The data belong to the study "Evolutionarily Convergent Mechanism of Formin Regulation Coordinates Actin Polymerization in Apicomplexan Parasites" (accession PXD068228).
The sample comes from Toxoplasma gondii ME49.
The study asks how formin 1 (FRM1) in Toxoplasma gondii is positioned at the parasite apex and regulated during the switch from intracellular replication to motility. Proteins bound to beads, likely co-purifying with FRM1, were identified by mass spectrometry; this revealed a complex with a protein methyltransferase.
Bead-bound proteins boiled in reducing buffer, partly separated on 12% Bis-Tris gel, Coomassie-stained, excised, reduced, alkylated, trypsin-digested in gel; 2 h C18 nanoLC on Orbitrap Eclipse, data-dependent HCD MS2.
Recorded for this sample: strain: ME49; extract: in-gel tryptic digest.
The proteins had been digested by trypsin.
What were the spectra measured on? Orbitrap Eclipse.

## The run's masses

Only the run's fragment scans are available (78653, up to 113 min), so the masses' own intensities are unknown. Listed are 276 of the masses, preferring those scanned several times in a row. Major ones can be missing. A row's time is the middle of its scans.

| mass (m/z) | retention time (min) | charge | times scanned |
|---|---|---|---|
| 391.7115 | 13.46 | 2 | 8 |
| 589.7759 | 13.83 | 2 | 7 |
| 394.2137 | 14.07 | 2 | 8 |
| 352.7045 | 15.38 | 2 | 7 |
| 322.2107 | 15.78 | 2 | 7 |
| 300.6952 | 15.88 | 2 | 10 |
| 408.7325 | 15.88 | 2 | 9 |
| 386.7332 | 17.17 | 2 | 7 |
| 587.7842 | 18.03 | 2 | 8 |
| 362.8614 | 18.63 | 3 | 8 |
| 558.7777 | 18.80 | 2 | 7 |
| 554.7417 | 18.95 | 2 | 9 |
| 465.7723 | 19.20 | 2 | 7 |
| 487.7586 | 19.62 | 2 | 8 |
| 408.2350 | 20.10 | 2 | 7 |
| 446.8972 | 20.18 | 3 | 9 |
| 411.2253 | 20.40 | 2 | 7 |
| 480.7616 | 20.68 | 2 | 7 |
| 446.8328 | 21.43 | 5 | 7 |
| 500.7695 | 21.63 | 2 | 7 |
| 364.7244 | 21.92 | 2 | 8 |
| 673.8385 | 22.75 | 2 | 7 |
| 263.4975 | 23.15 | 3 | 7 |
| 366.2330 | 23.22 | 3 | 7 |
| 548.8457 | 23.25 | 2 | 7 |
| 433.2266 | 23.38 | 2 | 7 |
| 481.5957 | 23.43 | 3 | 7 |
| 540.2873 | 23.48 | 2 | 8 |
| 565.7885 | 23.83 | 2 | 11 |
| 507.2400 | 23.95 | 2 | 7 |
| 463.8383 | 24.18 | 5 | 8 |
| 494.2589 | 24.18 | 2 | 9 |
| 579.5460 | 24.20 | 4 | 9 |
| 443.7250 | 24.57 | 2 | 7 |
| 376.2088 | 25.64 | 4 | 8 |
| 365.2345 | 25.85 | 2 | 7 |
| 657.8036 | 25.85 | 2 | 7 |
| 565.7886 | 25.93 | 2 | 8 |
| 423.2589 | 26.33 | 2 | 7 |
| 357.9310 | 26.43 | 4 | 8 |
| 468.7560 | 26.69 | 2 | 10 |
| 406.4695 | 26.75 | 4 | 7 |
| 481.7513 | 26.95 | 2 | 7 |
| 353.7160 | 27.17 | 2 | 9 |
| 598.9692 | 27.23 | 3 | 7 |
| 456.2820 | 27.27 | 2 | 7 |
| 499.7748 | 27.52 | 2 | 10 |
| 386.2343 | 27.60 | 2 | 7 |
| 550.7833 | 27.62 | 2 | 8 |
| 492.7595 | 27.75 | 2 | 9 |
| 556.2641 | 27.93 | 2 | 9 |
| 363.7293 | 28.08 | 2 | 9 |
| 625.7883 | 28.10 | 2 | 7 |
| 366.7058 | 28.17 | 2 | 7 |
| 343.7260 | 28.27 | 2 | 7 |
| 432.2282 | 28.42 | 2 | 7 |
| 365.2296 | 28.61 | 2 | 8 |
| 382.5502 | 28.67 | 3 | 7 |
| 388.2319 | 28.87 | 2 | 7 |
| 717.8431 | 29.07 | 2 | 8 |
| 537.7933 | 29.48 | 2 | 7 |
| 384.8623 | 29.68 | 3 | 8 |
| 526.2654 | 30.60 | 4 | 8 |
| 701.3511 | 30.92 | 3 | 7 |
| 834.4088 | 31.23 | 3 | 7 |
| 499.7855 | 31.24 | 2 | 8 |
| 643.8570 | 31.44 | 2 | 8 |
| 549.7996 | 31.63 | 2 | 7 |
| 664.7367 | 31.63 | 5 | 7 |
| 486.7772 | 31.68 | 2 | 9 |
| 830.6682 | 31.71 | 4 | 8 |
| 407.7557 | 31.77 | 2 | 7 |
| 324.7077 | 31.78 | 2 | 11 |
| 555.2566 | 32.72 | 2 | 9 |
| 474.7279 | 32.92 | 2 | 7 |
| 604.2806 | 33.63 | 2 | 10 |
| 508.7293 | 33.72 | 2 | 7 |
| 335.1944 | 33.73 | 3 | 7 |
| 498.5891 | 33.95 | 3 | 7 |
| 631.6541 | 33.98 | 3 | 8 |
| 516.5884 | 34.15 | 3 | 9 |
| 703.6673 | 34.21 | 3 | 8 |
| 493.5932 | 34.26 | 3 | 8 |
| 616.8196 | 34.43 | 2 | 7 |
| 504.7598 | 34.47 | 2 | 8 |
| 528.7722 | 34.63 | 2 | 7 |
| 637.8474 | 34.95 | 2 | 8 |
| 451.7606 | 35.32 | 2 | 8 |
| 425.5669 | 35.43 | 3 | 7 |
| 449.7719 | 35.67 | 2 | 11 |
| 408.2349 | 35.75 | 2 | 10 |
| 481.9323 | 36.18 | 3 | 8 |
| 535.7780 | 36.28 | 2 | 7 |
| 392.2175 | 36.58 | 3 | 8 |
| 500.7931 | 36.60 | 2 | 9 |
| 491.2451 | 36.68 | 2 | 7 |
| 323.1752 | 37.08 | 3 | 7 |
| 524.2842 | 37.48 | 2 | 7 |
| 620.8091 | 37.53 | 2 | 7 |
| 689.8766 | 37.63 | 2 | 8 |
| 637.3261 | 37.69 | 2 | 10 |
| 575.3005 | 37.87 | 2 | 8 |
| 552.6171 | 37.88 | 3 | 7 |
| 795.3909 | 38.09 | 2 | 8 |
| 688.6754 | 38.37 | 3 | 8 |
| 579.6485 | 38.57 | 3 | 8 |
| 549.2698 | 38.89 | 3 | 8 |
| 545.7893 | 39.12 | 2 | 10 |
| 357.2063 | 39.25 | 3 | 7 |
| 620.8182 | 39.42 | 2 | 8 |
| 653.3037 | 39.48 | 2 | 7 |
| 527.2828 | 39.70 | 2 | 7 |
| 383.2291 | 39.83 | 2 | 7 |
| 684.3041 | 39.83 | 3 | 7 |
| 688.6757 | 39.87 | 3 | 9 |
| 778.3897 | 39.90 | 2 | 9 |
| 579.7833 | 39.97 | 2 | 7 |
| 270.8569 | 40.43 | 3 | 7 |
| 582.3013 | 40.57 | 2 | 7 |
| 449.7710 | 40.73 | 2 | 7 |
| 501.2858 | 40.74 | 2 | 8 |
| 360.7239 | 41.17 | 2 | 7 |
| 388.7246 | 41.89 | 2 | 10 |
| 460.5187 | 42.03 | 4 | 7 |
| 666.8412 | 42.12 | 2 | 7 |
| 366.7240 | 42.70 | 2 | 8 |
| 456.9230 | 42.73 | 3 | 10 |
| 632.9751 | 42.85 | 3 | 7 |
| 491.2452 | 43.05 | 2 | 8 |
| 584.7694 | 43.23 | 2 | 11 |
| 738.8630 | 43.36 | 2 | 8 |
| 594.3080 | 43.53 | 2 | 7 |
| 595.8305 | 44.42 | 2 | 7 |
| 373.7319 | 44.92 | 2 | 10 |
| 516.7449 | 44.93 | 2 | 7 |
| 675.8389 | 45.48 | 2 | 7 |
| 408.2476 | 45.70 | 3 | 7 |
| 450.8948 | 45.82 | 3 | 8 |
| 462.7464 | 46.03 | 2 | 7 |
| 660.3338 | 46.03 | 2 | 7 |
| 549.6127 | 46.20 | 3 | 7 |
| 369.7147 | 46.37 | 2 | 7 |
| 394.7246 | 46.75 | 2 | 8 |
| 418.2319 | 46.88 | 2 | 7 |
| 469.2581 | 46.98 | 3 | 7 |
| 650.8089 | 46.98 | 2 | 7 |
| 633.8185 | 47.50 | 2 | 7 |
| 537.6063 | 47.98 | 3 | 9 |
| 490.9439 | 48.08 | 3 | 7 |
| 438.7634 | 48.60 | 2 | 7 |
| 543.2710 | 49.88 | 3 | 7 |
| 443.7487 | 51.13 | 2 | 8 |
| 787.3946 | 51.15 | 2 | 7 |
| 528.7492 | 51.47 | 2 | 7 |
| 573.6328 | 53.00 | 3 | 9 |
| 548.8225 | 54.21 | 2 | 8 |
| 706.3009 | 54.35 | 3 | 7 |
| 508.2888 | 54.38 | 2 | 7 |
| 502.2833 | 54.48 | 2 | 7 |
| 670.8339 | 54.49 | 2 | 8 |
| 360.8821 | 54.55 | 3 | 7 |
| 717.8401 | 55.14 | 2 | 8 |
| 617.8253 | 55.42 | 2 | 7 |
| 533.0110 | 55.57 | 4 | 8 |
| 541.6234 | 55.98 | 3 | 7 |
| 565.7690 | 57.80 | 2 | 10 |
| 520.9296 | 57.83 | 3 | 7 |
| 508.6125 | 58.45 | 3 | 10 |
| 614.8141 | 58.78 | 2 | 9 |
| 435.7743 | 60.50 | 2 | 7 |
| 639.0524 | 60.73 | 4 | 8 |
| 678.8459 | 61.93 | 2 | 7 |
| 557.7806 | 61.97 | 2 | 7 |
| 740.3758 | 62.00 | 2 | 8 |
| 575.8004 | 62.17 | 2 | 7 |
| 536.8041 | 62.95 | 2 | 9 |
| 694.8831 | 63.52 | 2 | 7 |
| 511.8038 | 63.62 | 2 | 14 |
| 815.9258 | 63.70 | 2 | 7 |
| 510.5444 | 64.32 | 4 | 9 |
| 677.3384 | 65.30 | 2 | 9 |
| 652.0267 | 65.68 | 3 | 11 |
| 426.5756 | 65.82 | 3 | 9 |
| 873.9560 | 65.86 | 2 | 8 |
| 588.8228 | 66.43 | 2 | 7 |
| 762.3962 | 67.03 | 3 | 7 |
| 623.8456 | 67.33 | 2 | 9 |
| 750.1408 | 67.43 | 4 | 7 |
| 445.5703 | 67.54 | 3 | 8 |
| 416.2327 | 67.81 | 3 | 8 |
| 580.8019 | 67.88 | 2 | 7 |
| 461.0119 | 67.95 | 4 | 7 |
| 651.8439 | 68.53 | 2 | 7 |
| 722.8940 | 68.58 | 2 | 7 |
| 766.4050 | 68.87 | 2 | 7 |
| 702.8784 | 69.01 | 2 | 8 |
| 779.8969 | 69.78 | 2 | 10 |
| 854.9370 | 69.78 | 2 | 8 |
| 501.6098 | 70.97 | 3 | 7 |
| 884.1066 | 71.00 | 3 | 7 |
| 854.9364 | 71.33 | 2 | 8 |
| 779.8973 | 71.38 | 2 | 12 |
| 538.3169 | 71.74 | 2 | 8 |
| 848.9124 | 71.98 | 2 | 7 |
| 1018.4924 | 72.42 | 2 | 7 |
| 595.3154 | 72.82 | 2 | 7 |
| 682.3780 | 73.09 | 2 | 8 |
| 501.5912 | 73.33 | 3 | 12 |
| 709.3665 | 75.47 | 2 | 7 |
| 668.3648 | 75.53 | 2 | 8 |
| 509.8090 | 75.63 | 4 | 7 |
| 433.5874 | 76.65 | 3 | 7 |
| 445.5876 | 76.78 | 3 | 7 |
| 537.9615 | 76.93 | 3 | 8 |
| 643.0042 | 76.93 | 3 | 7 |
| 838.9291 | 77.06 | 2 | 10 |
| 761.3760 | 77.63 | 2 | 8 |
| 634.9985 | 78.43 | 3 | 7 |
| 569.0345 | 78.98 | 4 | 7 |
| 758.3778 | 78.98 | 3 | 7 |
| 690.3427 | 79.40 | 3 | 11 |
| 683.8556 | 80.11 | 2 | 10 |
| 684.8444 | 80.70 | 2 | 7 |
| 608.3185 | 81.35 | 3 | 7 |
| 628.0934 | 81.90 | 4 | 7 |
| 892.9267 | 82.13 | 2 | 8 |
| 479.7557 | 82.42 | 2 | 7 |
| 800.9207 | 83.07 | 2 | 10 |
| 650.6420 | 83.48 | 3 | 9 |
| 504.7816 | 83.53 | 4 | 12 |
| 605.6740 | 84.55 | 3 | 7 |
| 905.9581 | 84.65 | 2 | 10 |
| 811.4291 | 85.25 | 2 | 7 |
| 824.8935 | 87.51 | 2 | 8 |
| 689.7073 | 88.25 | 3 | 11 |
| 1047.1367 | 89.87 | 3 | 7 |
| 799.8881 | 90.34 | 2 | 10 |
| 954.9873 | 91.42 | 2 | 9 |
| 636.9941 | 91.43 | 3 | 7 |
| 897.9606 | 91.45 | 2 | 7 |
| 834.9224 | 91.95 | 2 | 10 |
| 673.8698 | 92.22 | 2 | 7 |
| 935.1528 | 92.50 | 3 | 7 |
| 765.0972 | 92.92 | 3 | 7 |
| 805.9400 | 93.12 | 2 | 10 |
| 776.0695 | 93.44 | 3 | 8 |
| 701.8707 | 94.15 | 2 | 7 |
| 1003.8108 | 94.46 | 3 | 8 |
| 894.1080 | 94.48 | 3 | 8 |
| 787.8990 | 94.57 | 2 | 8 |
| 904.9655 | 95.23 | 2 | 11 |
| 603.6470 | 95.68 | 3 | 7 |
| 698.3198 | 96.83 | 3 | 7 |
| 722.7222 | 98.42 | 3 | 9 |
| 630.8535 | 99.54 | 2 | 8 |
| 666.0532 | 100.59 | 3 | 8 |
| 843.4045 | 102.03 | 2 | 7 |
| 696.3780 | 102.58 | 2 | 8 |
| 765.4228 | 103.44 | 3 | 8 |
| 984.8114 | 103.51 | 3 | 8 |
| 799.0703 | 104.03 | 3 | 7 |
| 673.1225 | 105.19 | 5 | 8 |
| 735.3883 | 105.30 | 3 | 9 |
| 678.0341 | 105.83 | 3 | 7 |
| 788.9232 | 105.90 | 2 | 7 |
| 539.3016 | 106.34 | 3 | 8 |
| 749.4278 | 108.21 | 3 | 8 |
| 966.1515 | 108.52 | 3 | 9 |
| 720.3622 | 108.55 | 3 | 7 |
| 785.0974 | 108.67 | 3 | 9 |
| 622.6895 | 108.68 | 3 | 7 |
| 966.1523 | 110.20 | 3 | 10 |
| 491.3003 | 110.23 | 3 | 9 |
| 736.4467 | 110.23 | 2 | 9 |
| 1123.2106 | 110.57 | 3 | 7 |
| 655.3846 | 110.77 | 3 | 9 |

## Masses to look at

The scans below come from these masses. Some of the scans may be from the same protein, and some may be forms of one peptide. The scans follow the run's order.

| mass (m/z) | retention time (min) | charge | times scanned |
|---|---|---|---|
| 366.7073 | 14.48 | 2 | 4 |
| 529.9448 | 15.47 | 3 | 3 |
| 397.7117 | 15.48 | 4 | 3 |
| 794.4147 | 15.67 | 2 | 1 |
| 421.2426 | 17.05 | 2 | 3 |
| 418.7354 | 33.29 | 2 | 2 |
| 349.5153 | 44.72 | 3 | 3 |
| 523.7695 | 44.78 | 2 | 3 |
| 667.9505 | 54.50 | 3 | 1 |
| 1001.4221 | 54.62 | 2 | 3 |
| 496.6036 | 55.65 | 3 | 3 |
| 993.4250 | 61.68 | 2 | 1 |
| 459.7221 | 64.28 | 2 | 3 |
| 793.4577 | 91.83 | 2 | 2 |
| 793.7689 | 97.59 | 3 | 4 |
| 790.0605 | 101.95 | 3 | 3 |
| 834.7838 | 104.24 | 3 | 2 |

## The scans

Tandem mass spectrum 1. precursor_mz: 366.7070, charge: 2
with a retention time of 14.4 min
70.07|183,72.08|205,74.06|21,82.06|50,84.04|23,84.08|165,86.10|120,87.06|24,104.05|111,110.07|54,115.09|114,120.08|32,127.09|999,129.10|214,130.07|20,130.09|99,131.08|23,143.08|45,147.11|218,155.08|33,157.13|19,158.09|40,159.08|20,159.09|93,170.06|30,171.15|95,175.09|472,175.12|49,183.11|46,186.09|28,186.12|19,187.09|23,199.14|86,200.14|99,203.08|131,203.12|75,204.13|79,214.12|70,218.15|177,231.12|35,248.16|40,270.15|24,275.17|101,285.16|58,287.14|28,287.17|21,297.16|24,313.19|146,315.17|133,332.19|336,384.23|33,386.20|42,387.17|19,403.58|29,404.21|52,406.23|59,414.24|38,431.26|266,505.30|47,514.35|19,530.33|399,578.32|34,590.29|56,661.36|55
Peaks accounted for:
72.08 imm V
84.08 imm K-NH3
87.06 imm N
104.05 imm M
129.10 y1-H2O
130.09 y1-NH3
147.11 y1
158.09 int(NA-CO)
171.15 int(VV-CO)
175.09 a2
186.09 int(NA)
186.12 int(VN-CO)
199.14 int(VV)
200.14 y2-H2O
203.08 b2
203.12 int(MV-CO)
214.12 int(VN)
218.15 y2
231.12 int(MV)
313.19 int(VVN)
315.17 y3-NH3
332.19 y3
384.23 int(VVNA)
414.24 y4-NH3
431.26 y4
530.33 y5
661.36 y6
Likeliest peptide: AMVVNAK
Confidence: 99%
Source protein: protein-serine/threonine phosphatase (PP2CHN, S8F9U5)

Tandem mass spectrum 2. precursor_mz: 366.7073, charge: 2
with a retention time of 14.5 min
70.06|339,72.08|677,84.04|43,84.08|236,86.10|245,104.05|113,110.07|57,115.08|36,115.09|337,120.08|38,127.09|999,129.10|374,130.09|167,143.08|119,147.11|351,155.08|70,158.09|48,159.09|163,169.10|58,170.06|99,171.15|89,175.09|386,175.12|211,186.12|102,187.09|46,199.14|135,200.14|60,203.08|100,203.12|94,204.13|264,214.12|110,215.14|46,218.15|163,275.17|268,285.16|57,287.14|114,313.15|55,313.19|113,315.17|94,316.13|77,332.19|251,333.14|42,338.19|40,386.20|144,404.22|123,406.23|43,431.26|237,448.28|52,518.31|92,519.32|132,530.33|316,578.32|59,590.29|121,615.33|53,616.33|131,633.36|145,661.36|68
The same precursor as scan 1 and at about the same time. Recurring here: scan 1's b2, y1, y2, y3, y4 and y5.
Peaks accounted for:
72.08 imm V
84.08 imm K-NH3
104.05 imm M
129.10 y1-H2O
130.09 y1-NH3
147.11 y1
175.09 a2
200.14 y2-H2O
203.08 b2
218.15 y2
313.19 int(VVN)
315.17 y3-NH3
332.19 y3
431.26 y4
530.33 y5
Likeliest peptide: AMVVNAK
Confidence: 99%
Source protein: protein-serine/threonine phosphatase (PP2CHN, S8F9U5)

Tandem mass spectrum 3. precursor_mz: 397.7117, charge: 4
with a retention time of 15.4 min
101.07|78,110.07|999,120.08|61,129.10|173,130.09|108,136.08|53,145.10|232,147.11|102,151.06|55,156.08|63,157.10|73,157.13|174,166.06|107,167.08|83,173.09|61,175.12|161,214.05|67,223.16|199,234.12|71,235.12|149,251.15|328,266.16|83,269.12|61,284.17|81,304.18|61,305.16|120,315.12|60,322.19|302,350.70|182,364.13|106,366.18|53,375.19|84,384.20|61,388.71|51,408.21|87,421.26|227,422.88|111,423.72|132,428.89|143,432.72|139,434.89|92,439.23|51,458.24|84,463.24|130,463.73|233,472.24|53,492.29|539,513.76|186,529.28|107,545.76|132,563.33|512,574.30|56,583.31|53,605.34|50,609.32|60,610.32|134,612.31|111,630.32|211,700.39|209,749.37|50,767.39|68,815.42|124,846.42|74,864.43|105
Peaks accounted for:
110.07 imm H
129.10 y1-H2O
130.09 y1-NH3
145.10 a2
147.11 y1
173.09 b2
266.16 y2-H2O
284.17 y2
375.19 y7-H2O++
384.20 y7++
423.72 y8-H2O++
432.72 y8++
434.89 y12+++
439.23 int(HLST)
458.24 y4
529.28 y5
574.30 y11-H2O++
583.31 y11++
605.34 b6-H2O
609.32 b12++
612.31 y6-H2O
630.32 y6
749.37 y7-H2O
767.39 y7
846.42 y8-H2O
864.43 y8
Likeliest peptide: TAIHLSTPHTASSHK
Confidence: 99%
Source protein: protein-serine/threonine phosphatase (PP2CHN, S8F9U5)
Probably mixed in: TM[+15.9949]QDHAAVFR (3+, m/z 397.86): y1 175.12, y2 322.19, y3 421.26, y4 492.29, y5 563.33, y6 700.39, y7 815.42

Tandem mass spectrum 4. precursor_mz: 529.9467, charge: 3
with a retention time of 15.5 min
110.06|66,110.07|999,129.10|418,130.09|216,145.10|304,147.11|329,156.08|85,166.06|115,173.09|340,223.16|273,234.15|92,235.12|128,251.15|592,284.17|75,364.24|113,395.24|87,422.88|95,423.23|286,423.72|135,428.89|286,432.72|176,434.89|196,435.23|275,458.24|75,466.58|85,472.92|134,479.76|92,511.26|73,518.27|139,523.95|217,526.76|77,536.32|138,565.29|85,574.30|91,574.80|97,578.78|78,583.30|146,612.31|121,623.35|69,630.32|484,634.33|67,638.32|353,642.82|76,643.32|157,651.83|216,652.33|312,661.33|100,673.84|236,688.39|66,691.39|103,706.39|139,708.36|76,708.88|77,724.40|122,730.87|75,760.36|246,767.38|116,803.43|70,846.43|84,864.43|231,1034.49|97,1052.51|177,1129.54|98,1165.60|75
Same neutral mass as scan 3, at another charge and at about the same time. Shared peaks include that scan's y2, y4, y6, y7, y8, y8++, y11++ and y12+++.
Peaks accounted for:
110.07 imm H
129.10 y1-H2O
130.09 y1-NH3
145.10 a2
147.11 y1
173.09 b2
223.16 int(IH-CO)
235.12 int(PH)
251.15 int(IH)
284.17 y2
364.24 int(IHL)
395.24 a4
423.23 b4
423.72 y8-H2O++
432.72 y8++
434.89 y12+++
435.23 y12+++ iso1
458.24 y4
479.76 b9++
511.26 y5-H2O
523.95 p-H2O+++
526.76 y10++
536.32 b5
574.30 y11-H2O++
574.80 y11-NH3++
583.30 y11++
612.31 y6-H2O
623.35 b6
630.32 y6
642.82 y12-H2O++
643.32 y12-NH3++
651.83 y12++
652.33 y12++ iso1
706.39 b7-H2O
708.36 y13++
724.40 b7
767.38 y7
803.43 b8-H2O
846.43 y8-H2O
864.43 y8
1034.49 y10-H2O
1052.51 y10
1165.60 y11
Likeliest peptide: TAIHLSTPHTASSHK
Confidence: 99%
Source protein: protein-serine/threonine phosphatase (PP2CHN, S8F9U5)

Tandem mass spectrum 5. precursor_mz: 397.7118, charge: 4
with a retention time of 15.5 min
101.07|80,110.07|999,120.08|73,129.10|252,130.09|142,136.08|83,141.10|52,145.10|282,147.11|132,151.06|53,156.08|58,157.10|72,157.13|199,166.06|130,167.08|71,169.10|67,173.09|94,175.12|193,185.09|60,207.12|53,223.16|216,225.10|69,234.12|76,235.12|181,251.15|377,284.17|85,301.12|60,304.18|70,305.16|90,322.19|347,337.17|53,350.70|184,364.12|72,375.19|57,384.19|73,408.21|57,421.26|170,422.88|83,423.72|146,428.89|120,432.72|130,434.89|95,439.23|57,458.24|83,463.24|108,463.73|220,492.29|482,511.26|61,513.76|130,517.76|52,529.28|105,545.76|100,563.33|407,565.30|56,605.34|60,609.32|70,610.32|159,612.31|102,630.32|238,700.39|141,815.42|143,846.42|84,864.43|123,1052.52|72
Same neutral mass as scan 4, in a different charge state and at about the same time. The peaks in common include that scan's y1, y2, y4, y6, y8, y8++, y10 and y12+++.
Peaks accounted for:
110.07 imm H
129.10 y1-H2O
130.09 y1-NH3
145.10 a2
147.11 y1
173.09 b2
284.17 y2
375.19 y7-H2O++
384.19 y7++
423.72 y8-H2O++
432.72 y8++
434.89 y12+++
439.23 int(HLST)
458.24 y4
511.26 y5-H2O
517.76 y10-H2O++
529.28 y5
605.34 b6-H2O
609.32 b12++
612.31 y6-H2O
630.32 y6
846.42 y8-H2O
864.43 y8
1052.52 y10
Likeliest peptide: TAIHLSTPHTASSHK
Confidence: 99%
Source protein: protein-serine/threonine phosphatase (PP2CHN, S8F9U5)
Probably mixed in: TM[+15.9949]QDHAAVFR (3+, m/z 397.86): y1 175.12, y2 322.19, y3 421.26, y4 492.29, y5 563.33, y6 700.39, y7 815.42

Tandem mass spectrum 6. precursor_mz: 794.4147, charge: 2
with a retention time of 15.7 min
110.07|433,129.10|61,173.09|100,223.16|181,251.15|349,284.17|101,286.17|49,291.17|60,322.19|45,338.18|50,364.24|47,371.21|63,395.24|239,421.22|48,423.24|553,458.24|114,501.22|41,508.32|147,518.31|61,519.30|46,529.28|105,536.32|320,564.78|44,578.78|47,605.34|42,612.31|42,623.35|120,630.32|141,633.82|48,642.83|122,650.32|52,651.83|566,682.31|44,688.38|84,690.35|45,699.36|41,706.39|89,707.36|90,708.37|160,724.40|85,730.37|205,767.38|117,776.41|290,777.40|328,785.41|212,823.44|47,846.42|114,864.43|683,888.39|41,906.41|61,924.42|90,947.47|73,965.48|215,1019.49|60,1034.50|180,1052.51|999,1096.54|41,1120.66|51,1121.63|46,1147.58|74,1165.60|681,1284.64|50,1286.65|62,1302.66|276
Same neutral mass as scan 3, at another charge and at about the same time. Recurring here: scan 3's b2, y2, y4, y5, y6, y7 and y8.
Peaks accounted for:
110.07 imm H
129.10 y1-H2O
173.09 b2
223.16 int(IH-CO)
251.15 int(IH)
284.17 y2
286.17 b3
322.19 int(AIH)
338.18 int(HLS)
364.24 int(IHL)
371.21 y3
395.24 a4
423.24 b4
458.24 y4
508.32 a5
518.31 b5-H2O
529.28 y5
536.32 b5
605.34 b6-H2O
612.31 y6-H2O
623.35 b6
630.32 y6
642.83 y12-H2O++
651.83 y12++
706.39 b7-H2O
708.37 y13++
724.40 b7
767.38 y7
785.41 p-H2O++
846.42 y8-H2O
864.43 y8
947.47 y9-H2O
965.48 y9
1034.50 y10-H2O
1052.51 y10
1147.58 y11-H2O
1165.60 y11
1284.64 y12-H2O
1286.65 b13-H2O
1302.66 y12
Likeliest peptide: TAIHLSTPHTASSHK
Confidence: 99%
Source protein: protein-serine/threonine phosphatase (PP2CHN, S8F9U5)

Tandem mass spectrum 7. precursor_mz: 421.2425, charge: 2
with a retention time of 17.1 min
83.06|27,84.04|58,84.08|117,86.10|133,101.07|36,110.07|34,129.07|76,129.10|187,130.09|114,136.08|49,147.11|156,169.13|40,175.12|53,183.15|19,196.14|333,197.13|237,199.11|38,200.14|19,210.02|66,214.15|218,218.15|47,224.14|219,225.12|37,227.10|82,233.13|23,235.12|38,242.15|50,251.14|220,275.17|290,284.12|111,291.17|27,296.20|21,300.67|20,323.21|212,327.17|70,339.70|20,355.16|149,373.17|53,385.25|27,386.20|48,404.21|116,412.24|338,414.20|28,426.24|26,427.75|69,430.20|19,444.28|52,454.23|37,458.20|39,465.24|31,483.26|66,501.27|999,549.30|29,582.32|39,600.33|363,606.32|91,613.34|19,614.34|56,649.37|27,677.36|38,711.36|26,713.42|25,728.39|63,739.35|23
Peaks accounted for:
84.04 imm E-H2O
84.08 imm K-NH3
86.10 imm L/I
101.07 a1
129.07 int(GA)
129.10 y1-H2O
130.09 y1-NH3
147.11 y1
169.13 int(VP-CO)
197.13 int(VP)
199.11 int(PE-CO)
200.14 y2-H2O
214.15 a2
218.15 y2
224.14 b2-H2O
225.12 b2-NH3
227.10 int(PE)
242.15 b2
251.14 y5++
275.17 y3
284.12 int(PEG)
300.67 y6++
323.21 b3-H2O
355.16 int(PEGA)
386.20 y4-H2O
404.21 y4
412.24 p-H2O++
483.26 y5-H2O
501.27 y5
549.30 b5-H2O
582.32 y6-H2O
600.33 y6
606.32 b6-H2O
677.36 b7-H2O
713.42 y7
Likeliest peptide: QIVPEGAK
Confidence: 99%
Source protein: protein-serine/threonine phosphatase (PP2CHN, S8F9U5)

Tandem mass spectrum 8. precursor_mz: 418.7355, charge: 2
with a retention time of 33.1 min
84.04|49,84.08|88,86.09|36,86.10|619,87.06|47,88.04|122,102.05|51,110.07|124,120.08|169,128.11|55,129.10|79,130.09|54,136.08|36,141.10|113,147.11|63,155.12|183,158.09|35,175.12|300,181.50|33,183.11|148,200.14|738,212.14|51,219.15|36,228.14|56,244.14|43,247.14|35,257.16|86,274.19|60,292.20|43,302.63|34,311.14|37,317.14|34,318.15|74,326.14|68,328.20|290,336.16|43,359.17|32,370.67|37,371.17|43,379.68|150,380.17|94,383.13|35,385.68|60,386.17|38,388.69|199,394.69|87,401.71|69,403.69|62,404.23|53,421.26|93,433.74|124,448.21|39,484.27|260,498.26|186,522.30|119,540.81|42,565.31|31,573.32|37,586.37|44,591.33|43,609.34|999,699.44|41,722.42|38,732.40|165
Peaks accounted for:
86.10 imm L/I
87.06 a1
120.08 imm F
158.09 y1-NH3
175.12 y1
200.14 a2
219.15 int(FV-CO)
228.14 b2
247.14 int(FV)
257.16 y2-NH3
274.19 y2
318.15 int(STF-H2O)
336.16 int(STF)
404.23 y3-NH3
421.26 y3
522.30 y4
591.33 y5-H2O
609.34 y5
722.42 y6
Likeliest peptide: NISTFVR
Confidence: 99%
Source protein: protein-serine/threonine phosphatase (PP2CHN, S8F9U5)

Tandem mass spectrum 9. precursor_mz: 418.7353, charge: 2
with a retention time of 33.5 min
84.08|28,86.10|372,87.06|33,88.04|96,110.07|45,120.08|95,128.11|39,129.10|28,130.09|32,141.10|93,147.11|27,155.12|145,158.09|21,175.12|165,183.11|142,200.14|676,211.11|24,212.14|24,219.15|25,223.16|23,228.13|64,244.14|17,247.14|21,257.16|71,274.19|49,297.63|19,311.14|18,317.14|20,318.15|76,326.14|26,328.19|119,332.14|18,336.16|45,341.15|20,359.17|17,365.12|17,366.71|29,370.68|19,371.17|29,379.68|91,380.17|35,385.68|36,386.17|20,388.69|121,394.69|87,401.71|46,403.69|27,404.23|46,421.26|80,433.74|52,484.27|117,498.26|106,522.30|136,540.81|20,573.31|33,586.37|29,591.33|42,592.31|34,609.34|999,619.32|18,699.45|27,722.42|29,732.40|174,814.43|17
Same precursor as scan 8 and at about the same time. Recurring here: scan 8's b2, y1, y2, y3, y4, y5 and y6.
Peaks accounted for:
86.10 imm L/I
87.06 a1
120.08 imm F
158.09 y1-NH3
175.12 y1
200.14 a2
211.11 b2-NH3
219.15 int(FV-CO)
228.13 b2
247.14 int(FV)
257.16 y2-NH3
274.19 y2
318.15 int(STF-H2O)
336.16 int(STF)
404.23 y3-NH3
421.26 y3
522.30 y4
591.33 y5-H2O
592.31 y5-NH3
609.34 y5
722.42 y6
Likeliest peptide: NISTFVR
Confidence: 99%
Source protein: protein-serine/threonine phosphatase (PP2CHN, S8F9U5)

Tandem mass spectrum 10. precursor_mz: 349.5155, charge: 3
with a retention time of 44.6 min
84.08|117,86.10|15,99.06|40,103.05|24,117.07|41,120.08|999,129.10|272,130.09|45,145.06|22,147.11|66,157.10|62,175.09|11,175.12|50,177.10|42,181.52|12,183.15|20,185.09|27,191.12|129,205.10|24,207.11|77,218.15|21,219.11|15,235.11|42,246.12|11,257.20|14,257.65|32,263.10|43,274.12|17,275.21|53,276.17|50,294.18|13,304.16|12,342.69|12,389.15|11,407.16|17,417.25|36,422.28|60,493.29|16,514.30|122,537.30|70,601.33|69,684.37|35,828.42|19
Peaks accounted for:
84.08 imm K-NH3
117.07 int(GS-CO)
120.08 imm F
129.10 y1-H2O
130.09 y1-NH3
145.06 int(GS)
147.11 y1
177.10 int(FG-CO)
191.12 a2
205.10 int(FG)
207.11 int(SF-CO)
219.11 b2
235.11 int(SF)
257.20 y2-H2O
263.10 int(FD)
275.21 y2
276.17 int(FK)
342.69 y5++
407.16 int(GSFD)
422.28 y3
537.30 y4
684.37 y5
828.42 y7
Likeliest peptide: AFGSFDFKK
Confidence: 99%
Source protein: protein-serine/threonine phosphatase (PP2CHN, S8F9U5)

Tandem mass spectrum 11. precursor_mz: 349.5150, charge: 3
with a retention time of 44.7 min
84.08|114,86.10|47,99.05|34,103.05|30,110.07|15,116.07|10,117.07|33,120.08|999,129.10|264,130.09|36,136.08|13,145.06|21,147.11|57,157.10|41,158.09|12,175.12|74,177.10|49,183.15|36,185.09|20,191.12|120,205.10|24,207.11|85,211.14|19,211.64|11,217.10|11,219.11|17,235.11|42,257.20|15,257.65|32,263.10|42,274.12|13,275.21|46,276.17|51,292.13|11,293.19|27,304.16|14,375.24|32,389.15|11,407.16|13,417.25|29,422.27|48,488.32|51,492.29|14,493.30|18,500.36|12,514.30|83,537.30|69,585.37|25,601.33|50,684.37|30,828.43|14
The same precursor as scan 10 and at about the same time. The peaks in common include scan 10's b2, y1, y2, y3, y4, y5 and y7.
Peaks accounted for:
84.08 imm K-NH3
117.07 int(GS-CO)
120.08 imm F
129.10 y1-H2O
130.09 y1-NH3
145.06 int(GS)
147.11 y1
177.10 int(FG-CO)
191.12 a2
205.10 int(FG)
207.11 int(SF-CO)
211.64 y3++
217.10 int(SF-H2O)
219.11 b2
235.11 int(SF)
257.20 y2-H2O
263.10 int(FD)
274.12 int(FGS-H2O)
275.21 y2
276.17 int(FK)
292.13 int(FGS)
407.16 int(GSFD)
422.27 y3
537.30 y4
684.37 y5
828.43 y7
Likeliest peptide: AFGSFDFKK
Confidence: 99%
Source protein: protein-serine/threonine phosphatase (PP2CHN, S8F9U5)

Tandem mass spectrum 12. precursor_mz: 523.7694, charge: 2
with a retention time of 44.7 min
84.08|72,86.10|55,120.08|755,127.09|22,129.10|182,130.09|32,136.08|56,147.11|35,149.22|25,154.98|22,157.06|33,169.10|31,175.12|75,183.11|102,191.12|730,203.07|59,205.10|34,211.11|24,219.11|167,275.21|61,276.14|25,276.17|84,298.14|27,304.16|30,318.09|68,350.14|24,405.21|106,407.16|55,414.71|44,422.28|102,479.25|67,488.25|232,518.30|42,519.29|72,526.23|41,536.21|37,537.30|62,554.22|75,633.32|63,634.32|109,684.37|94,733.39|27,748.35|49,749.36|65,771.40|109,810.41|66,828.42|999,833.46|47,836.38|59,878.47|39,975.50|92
Same neutral mass as scan 10, in a different charge state and at about the same time. The peaks in common include scan 10's b2, y1, y2, y3, y4, y5 and y7.
Peaks accounted for:
84.08 imm K-NH3
120.08 imm F
129.10 y1-H2O
130.09 y1-NH3
147.11 y1
191.12 a2
205.10 int(FG)
219.11 b2
275.21 y2
276.14 b3
276.17 int(FK)
350.14 int(SFD)
414.71 y7++
422.28 y3
479.25 y8-H2O++
488.25 y8++
519.29 y4-H2O
537.30 y4
684.37 y5
771.40 y6
810.41 y7-H2O
828.42 y7
975.50 y8
Likeliest peptide: AFGSFDFKK
Confidence: 99%
Source protein: protein-serine/threonine phosphatase (PP2CHN, S8F9U5)

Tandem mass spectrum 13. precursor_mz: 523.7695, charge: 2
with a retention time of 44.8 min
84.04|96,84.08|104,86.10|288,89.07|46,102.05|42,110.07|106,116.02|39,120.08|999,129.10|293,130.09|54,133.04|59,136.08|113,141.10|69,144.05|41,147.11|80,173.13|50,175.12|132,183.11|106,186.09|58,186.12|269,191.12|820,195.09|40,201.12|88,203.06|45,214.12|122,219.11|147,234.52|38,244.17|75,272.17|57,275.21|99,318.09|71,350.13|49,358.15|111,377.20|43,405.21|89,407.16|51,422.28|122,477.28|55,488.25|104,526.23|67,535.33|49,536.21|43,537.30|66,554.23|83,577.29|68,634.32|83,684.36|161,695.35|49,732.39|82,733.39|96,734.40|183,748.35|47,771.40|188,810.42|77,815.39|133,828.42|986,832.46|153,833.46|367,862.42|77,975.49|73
The same precursor as scan 12 and at about the same time. Shared peaks include that scan's y1, y2, y3, y4, y6, y7, y8 and y8++.
Peaks accounted for:
84.08 imm K-NH3
120.08 imm F
129.10 y1-H2O
130.09 y1-NH3
147.11 y1
191.12 a2
219.11 b2
275.21 y2
350.13 int(SFD)
377.20 y6-H2O++
407.16 int(GSFD)
422.28 y3
488.25 y8++
537.30 y4
771.40 y6
810.42 y7-H2O
828.42 y7
975.49 y8
Likeliest peptide: AFGSFDFKK
Confidence: 99%
Source protein: protein-serine/threonine phosphatase (PP2CHN, S8F9U5)

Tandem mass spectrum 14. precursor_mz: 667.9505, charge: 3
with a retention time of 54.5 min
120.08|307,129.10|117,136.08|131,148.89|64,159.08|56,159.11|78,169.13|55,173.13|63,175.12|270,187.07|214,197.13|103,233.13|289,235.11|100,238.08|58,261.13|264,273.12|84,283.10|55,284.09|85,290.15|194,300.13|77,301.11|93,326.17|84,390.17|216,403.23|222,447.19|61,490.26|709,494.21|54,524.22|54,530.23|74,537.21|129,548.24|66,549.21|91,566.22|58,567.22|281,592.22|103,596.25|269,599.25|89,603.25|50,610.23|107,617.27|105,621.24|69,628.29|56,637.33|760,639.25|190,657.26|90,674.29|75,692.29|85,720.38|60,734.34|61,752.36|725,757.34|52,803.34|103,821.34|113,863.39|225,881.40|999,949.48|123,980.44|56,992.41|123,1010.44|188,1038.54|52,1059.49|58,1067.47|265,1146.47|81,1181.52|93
Peaks accounted for:
120.08 imm F
159.08 int(GT)
175.12 y1
187.07 int(EG)
197.13 b2-CH4SO
233.13 a2
235.11 int(FS)
261.13 b2
273.12 y2-NH3
283.10 int(GEN-H2O)
290.15 y2
301.11 int(GEN)
326.17 b3-CH4SO
390.17 b3
403.23 y3
447.19 b4
490.26 y4
530.23 b5-H2O
548.24 b5
617.27 b6-H2O
628.29 b7-CH4SO
637.33 y5
692.29 b7
734.34 y6-H2O
752.36 y6
757.34 b8-CH4SO
821.34 b8
863.39 y7-H2O
881.40 y7
1010.44 y8
1067.47 y9
Likeliest peptide: M[+15.9949]LEGTSGENGEEDFSIDR
Confidence: 99%
Source protein: protein-serine/threonine phosphatase (PP2CHN, S8F9U5)

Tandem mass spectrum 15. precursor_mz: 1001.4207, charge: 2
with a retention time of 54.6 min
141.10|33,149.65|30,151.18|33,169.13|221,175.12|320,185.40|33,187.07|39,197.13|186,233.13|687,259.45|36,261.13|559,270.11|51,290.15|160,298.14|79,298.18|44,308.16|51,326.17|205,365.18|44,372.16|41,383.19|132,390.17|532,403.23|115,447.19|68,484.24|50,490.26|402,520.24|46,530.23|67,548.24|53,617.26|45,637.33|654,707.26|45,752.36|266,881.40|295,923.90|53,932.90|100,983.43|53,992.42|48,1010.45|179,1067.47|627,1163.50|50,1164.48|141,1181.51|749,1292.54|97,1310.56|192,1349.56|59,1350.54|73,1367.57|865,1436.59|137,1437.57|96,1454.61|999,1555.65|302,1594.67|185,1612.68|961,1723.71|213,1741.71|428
The same neutral mass as scan 14, at another charge and at about the same time. Shared peaks include that scan's y2, y3, y4, y5, y6, y7, y8 and y9.
Peaks accounted for:
175.12 y1
187.07 int(EG)
197.13 b2-CH4SO
233.13 a2
261.13 b2
290.15 y2
326.17 b3-CH4SO
372.16 b3-H2O
383.19 b4-CH4SO
390.17 b3
403.23 y3
447.19 b4
490.26 y4
520.24 a5
530.23 b5-H2O
548.24 b5
617.26 b6-H2O
637.33 y5
752.36 y6
881.40 y7
1010.45 y8
1067.47 y9
1163.50 y10-H2O
1164.48 y10-NH3
1181.51 y10
1292.54 y11-H2O
1310.56 y11
1349.56 y12-H2O
1350.54 y12-NH3
1367.57 y12
1436.59 y13-H2O
1437.57 y13-NH3
1454.61 y13
1555.65 y14
1594.67 y15-H2O
1612.68 y15
1723.71 y16-H2O
1741.71 y16
Likeliest peptide: M[+15.9949]LEGTSGENGEEDFSIDR
Confidence: 99%
Source protein: protein-serine/threonine phosphatase (PP2CHN, S8F9U5)

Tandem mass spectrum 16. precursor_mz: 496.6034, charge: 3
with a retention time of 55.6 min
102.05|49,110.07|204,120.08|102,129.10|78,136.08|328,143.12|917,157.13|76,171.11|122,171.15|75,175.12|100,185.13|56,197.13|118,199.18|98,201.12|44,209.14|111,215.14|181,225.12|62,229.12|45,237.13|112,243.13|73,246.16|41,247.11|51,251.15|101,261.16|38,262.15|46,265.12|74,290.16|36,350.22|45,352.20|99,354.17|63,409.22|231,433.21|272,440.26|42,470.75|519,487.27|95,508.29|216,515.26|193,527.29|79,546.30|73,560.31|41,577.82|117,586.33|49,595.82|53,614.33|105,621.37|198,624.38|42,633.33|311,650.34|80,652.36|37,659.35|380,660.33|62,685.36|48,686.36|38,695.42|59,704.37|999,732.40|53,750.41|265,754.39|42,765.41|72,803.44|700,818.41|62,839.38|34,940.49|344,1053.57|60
Peaks accounted for:
110.07 imm H
136.08 imm Y
143.12 a2
171.11 b2
175.12 y1
197.13 int(TI-H2O)
201.12 int(SL)
209.14 int(HV-CO)
215.14 int(TI)
237.13 int(HV)
247.11 int(YT-H2O)
251.15 int(IH)
262.15 y2
265.12 int(YT)
350.22 int(IHV)
352.20 int(TIH)
433.21 y4
470.75 y9++
515.26 int(YTIH)
527.29 y10++
546.30 y5
577.82 y11++
633.33 y6
650.34 y12-H2O++
659.35 y12++
685.36 b6
686.36 y7-H2O
704.37 y7
803.44 y8
940.49 y9
1053.57 y10
Likeliest peptide: GIYTIHVASLGNSR
Confidence: 99%
Source protein: protein-serine/threonine phosphatase (PP2CHN, S8F9U5)

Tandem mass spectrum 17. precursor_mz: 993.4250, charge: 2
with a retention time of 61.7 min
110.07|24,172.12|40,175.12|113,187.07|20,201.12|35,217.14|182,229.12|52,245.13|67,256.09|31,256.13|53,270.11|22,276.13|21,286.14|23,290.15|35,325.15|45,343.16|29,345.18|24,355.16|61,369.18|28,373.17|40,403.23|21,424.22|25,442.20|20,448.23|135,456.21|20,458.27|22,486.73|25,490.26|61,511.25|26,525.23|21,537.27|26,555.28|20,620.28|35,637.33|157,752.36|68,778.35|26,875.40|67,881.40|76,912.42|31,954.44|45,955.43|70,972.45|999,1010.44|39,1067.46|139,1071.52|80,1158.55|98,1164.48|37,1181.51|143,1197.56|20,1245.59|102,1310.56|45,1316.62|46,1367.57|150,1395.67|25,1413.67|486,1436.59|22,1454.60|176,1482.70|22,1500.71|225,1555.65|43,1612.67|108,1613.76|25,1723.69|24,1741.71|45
Compared with scan 15, the neutral mass is about 15.99 Da lighter. The peaks in common include scan 15's y9, y10, y11, y12, y13, y14, y15 and y16. Moved by the same mass: scan 15's b2 to 245.13.
Peaks accounted for:
175.12 y1
217.14 a2
245.13 b2
290.15 y2
403.23 y3
490.26 y4
525.23 y9-H2O++
637.33 y5
752.36 y6
881.40 y7
1010.44 y8
1067.46 y9
1164.48 y10-NH3
1181.51 y10
1310.56 y11
1367.57 y12
1436.59 y13-H2O
1454.60 y13
1555.65 y14
1612.67 y15
1723.69 y16-H2O
1741.71 y16
Likeliest peptide: MLEGTSGENGEEDFSIDR
Confidence: 99%
Source protein: protein-serine/threonine phosphatase (PP2CHN, S8F9U5)
Probably mixed in: VEGSISPASSVPPSAGDSWR (2+, m/z 993.48): b2 229.12, b3 286.14, b4 373.17, y3 448.23, y5 620.28, y7 778.35, y8 875.40, y9 972.45, y10 1071.52, y11 1158.55, y12 1245.59, y13 1316.62, y14 1413.67, y15 1500.71

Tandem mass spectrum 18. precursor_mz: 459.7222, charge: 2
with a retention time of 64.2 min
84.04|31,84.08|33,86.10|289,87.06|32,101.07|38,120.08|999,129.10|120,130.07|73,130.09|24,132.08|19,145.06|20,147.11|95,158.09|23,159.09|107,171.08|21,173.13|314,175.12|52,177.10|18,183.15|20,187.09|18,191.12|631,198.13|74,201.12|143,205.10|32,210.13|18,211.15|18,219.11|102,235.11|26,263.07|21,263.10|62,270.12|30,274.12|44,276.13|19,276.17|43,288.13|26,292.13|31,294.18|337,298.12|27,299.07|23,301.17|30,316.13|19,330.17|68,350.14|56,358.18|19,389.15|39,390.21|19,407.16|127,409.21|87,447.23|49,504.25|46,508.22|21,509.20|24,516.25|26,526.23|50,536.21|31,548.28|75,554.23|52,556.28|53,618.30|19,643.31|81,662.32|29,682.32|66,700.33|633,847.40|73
Compared with scan 11, the neutral mass is about 128.09 Da lighter. The peaks in common include that scan's b2 and y1. Moved by the same mass: that scan's y3 to 294.18 (y2 here), y4 to 409.21 (y3 here), y5 to 556.28 (y4 here), y7 to 700.33 (y6 here).
Peaks accounted for:
84.08 imm K-NH3
120.08 imm F
129.10 y1-H2O
130.09 y1-NH3
145.06 int(GS)
147.11 y1
177.10 int(FG-CO)
191.12 a2
205.10 int(FG)
219.11 b2
235.11 int(SF)
263.10 int(FD)
274.12 int(FGS-H2O)
276.13 b3
276.17 y2-H2O
292.13 int(FGS)
294.18 y2
350.14 int(SFD)
407.16 int(GSFD)
409.21 y3
556.28 y4
643.31 y5
682.32 y6-H2O
700.33 y6
847.40 y7
Likeliest peptide: AFGSFDFK
Confidence: 99%
Source protein: protein-serine/threonine phosphatase (PP2CHN, S8F9U5)

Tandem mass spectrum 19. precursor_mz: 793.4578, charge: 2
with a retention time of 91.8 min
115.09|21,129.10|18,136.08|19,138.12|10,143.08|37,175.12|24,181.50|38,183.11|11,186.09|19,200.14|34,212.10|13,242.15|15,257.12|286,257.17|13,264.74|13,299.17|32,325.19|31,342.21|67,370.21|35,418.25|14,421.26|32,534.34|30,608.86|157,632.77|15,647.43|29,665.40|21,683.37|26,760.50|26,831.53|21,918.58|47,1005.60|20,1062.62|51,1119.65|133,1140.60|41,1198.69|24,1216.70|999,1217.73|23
Peaks accounted for:
115.09 a2
143.08 b2
175.12 y1
186.09 int(AN)
212.10 int(PGG)
257.12 b3
299.17 int(ANL)
325.19 int(NLP)
342.21 a4
370.21 b4
421.26 y3
534.34 y4
608.86 y12++
647.43 y5
665.40 y13++
760.50 y6
831.53 y7
918.58 y8
1005.60 y9
1062.62 y10
1119.65 y11
1198.69 y12-H2O
1216.70 y12
Likeliest peptide: AANLPGGSSALIIFVR
Confidence: 99%
Source protein: protein-serine/threonine phosphatase (PP2CHN, S8F9U5)

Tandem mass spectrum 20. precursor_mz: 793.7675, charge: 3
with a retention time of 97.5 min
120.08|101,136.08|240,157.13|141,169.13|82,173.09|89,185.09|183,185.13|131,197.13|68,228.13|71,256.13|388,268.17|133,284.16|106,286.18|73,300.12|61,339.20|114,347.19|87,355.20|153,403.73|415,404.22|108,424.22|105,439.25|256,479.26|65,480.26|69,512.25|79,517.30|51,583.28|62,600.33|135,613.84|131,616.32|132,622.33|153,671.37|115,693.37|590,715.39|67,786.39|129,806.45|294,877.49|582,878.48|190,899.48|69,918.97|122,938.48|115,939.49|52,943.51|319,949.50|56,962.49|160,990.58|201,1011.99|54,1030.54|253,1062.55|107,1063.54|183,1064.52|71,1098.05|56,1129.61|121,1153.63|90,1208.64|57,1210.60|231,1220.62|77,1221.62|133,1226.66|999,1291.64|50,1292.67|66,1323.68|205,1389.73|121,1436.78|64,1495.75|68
Peaks accounted for:
136.08 imm Y
157.13 int(AI-CO)
169.13 int(PV-CO)
185.09 int(SP)
185.13 int(AI)
197.13 int(PV)
284.16 int(PVS)
347.19 b8++
403.73 b9++
439.25 b10++
480.26 b5
517.30 y5
613.84 y12++
622.33 b7
693.37 b8
806.45 b9
877.49 b10
943.51 y9
990.58 b11
1030.54 y10
1129.61 y11
1153.63 b12
1226.66 y12
1389.73 y13
1436.78 b15
Likeliest peptide: SHAAIAAAIALYPVSPETVLDAAK
Confidence: 90%
Source protein: protein-serine/threonine phosphatase (PP2CHN, S8F9U5)

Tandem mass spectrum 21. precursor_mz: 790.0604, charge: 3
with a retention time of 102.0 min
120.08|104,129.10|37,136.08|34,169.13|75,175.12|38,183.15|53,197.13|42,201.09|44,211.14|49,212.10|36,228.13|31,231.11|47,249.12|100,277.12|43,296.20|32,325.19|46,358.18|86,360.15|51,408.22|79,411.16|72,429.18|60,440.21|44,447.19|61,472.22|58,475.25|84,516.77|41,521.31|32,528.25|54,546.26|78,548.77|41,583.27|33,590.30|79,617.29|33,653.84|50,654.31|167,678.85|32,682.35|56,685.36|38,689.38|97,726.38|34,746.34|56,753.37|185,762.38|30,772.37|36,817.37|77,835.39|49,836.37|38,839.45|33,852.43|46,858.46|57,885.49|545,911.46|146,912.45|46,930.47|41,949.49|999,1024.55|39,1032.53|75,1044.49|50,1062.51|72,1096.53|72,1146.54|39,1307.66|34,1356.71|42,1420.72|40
Peaks accounted for:
120.08 imm F
169.13 int(PV-CO)
175.12 y1
183.15 int(PL-CO)
197.13 int(PV)
201.09 int(AE)
211.14 int(PL)
212.10 int(GGP)
228.13 int(LGG)
249.12 a2
277.12 b2
296.20 int(PVV)
325.19 int(LGGP)
358.18 int(PLM[+15.9949])
360.15 b3-H2O
447.19 b4-H2O
475.25 y8++
516.77 y9-CH4SO++
546.26 b5-H2O
548.77 y9++
583.27 y4
590.30 y5-CH4SO
617.29 b6-H2O
653.84 y11++
654.31 y5
682.35 y12++
689.38 y6-CH4SO
746.34 b7-H2O
753.37 y6
817.37 b8-H2O
835.39 b8
852.43 y7
885.49 y8-CH4SO
930.47 b9-H2O
949.49 y8
1032.53 y9-CH4SO
1044.49 b11-H2O
1062.51 b11
1096.53 y9
1356.71 y13-CH4SO
1420.72 y13
Likeliest peptide: EFTSVAEALGGPLM[+15.9949]PVVAM[+15.9949]NFR
Confidence: 99%
Source protein: protein-serine/threonine phosphatase (PP2CHN, S8F9U5)

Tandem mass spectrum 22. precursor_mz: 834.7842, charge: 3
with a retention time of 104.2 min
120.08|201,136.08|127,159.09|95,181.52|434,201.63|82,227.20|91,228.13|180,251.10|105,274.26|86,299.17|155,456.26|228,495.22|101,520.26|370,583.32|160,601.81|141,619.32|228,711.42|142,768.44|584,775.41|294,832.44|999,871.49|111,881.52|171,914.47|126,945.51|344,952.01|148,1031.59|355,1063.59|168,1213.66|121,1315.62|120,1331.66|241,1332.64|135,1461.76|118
Peaks accounted for:
120.08 imm F
228.13 b2
299.17 b3
456.26 y4-CH4SO
520.26 y4
583.32 b7
619.32 y5
711.42 y7-CH4SO
768.44 y8-CH4SO
775.41 y7
832.44 y8
881.52 y9-CH4SO
914.47 b10-H2O
945.51 y9
952.01 y18-NH3++
1331.66 b14
Likeliest peptide: VQAAGGVFTTVNGELLLGGVVPM[+15.9949]TR
Confidence: 90%
Source protein: protein-serine/threonine phosphatase (PP2CHN, S8F9U5)

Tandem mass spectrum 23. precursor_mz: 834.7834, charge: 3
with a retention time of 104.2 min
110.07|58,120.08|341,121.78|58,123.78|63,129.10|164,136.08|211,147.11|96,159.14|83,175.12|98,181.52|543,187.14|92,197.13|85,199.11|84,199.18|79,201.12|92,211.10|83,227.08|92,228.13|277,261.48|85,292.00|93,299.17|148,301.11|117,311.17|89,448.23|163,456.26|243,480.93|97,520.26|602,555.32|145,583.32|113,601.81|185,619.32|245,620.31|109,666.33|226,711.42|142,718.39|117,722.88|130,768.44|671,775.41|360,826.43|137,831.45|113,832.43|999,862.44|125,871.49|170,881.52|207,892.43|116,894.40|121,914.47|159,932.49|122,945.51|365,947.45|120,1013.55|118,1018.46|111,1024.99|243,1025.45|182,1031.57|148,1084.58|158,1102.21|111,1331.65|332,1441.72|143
The same precursor as scan 22 and at about the same time. Shared peaks include scan 22's b3, b7, b14, y4, y5, y7, y8 and y9.
Peaks accounted for:
120.08 imm F
175.12 y1
197.13 int(VP)
201.12 int(TV)
211.10 b2-NH3
228.13 b2
299.17 b3
301.11 int(NGE)
456.26 y4-CH4SO
520.26 y4
555.32 a7
583.32 b7
619.32 y5
711.42 y7-CH4SO
718.39 y6
768.44 y8-CH4SO
775.41 y7
831.45 b9
832.43 y8
881.52 y9-CH4SO
914.47 b10-H2O
932.49 b10
945.51 y9
1013.55 b11-H2O
1331.65 b14
Likeliest peptide: VQAAGGVFTTVNGELLLGGVVPM[+15.9949]TR
Confidence: 99%
Source protein: protein-serine/threonine phosphatase (PP2CHN, S8F9U5)

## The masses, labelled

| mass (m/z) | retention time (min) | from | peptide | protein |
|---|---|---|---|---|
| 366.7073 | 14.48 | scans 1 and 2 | AMVVNAK | PP2CHN |
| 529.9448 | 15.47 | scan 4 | TAIHLSTPHTASSHK | PP2CHN |
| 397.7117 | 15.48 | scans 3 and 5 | TAIHLSTPHTASSHK | PP2CHN |
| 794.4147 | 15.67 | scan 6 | TAIHLSTPHTASSHK | PP2CHN |
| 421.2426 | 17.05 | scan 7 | QIVPEGAK | PP2CHN |
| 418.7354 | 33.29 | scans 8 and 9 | NISTFVR | PP2CHN |
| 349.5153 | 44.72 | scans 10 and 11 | AFGSFDFKK | PP2CHN |
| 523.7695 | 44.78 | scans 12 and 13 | AFGSFDFKK | PP2CHN |
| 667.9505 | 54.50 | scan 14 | M[+15.9949]LEGTSGENGEEDFSIDR | PP2CHN |
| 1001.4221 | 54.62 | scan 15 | M[+15.9949]LEGTSGENGEEDFSIDR | PP2CHN |
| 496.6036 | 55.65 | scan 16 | GIYTIHVASLGNSR | PP2CHN |
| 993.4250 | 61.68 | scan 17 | MLEGTSGENGEEDFSIDR | PP2CHN |
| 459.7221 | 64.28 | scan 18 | AFGSFDFK | PP2CHN |
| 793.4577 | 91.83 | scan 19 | AANLPGGSSALIIFVR | PP2CHN |
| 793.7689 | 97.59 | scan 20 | SHAAIAAAIALYPVSPETVLDAAK | PP2CHN |
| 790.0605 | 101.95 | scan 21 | EFTSVAEALGGPLM[+15.9949]PVVAM[+15.9949]NFR | PP2CHN |
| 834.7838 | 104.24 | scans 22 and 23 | VQAAGGVFTTVNGELLLGGVVPM[+15.9949]TR | PP2CHN |

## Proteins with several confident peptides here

- Scans 1, 2, 3, 4, 5, 6, 7, 8, 9, 10, 11, 12, 13, 14, 15, 16, 17, 18, 19, 20, 21, 22 and 23: 12 peptides of protein-serine/threonine phosphatase (PP2CHN, S8F9U5). These scans cover residues 207-222, 236-265, 273-286, 294-308, 313-346, 387-417, 424-430 and 442-459 of its 479 residues.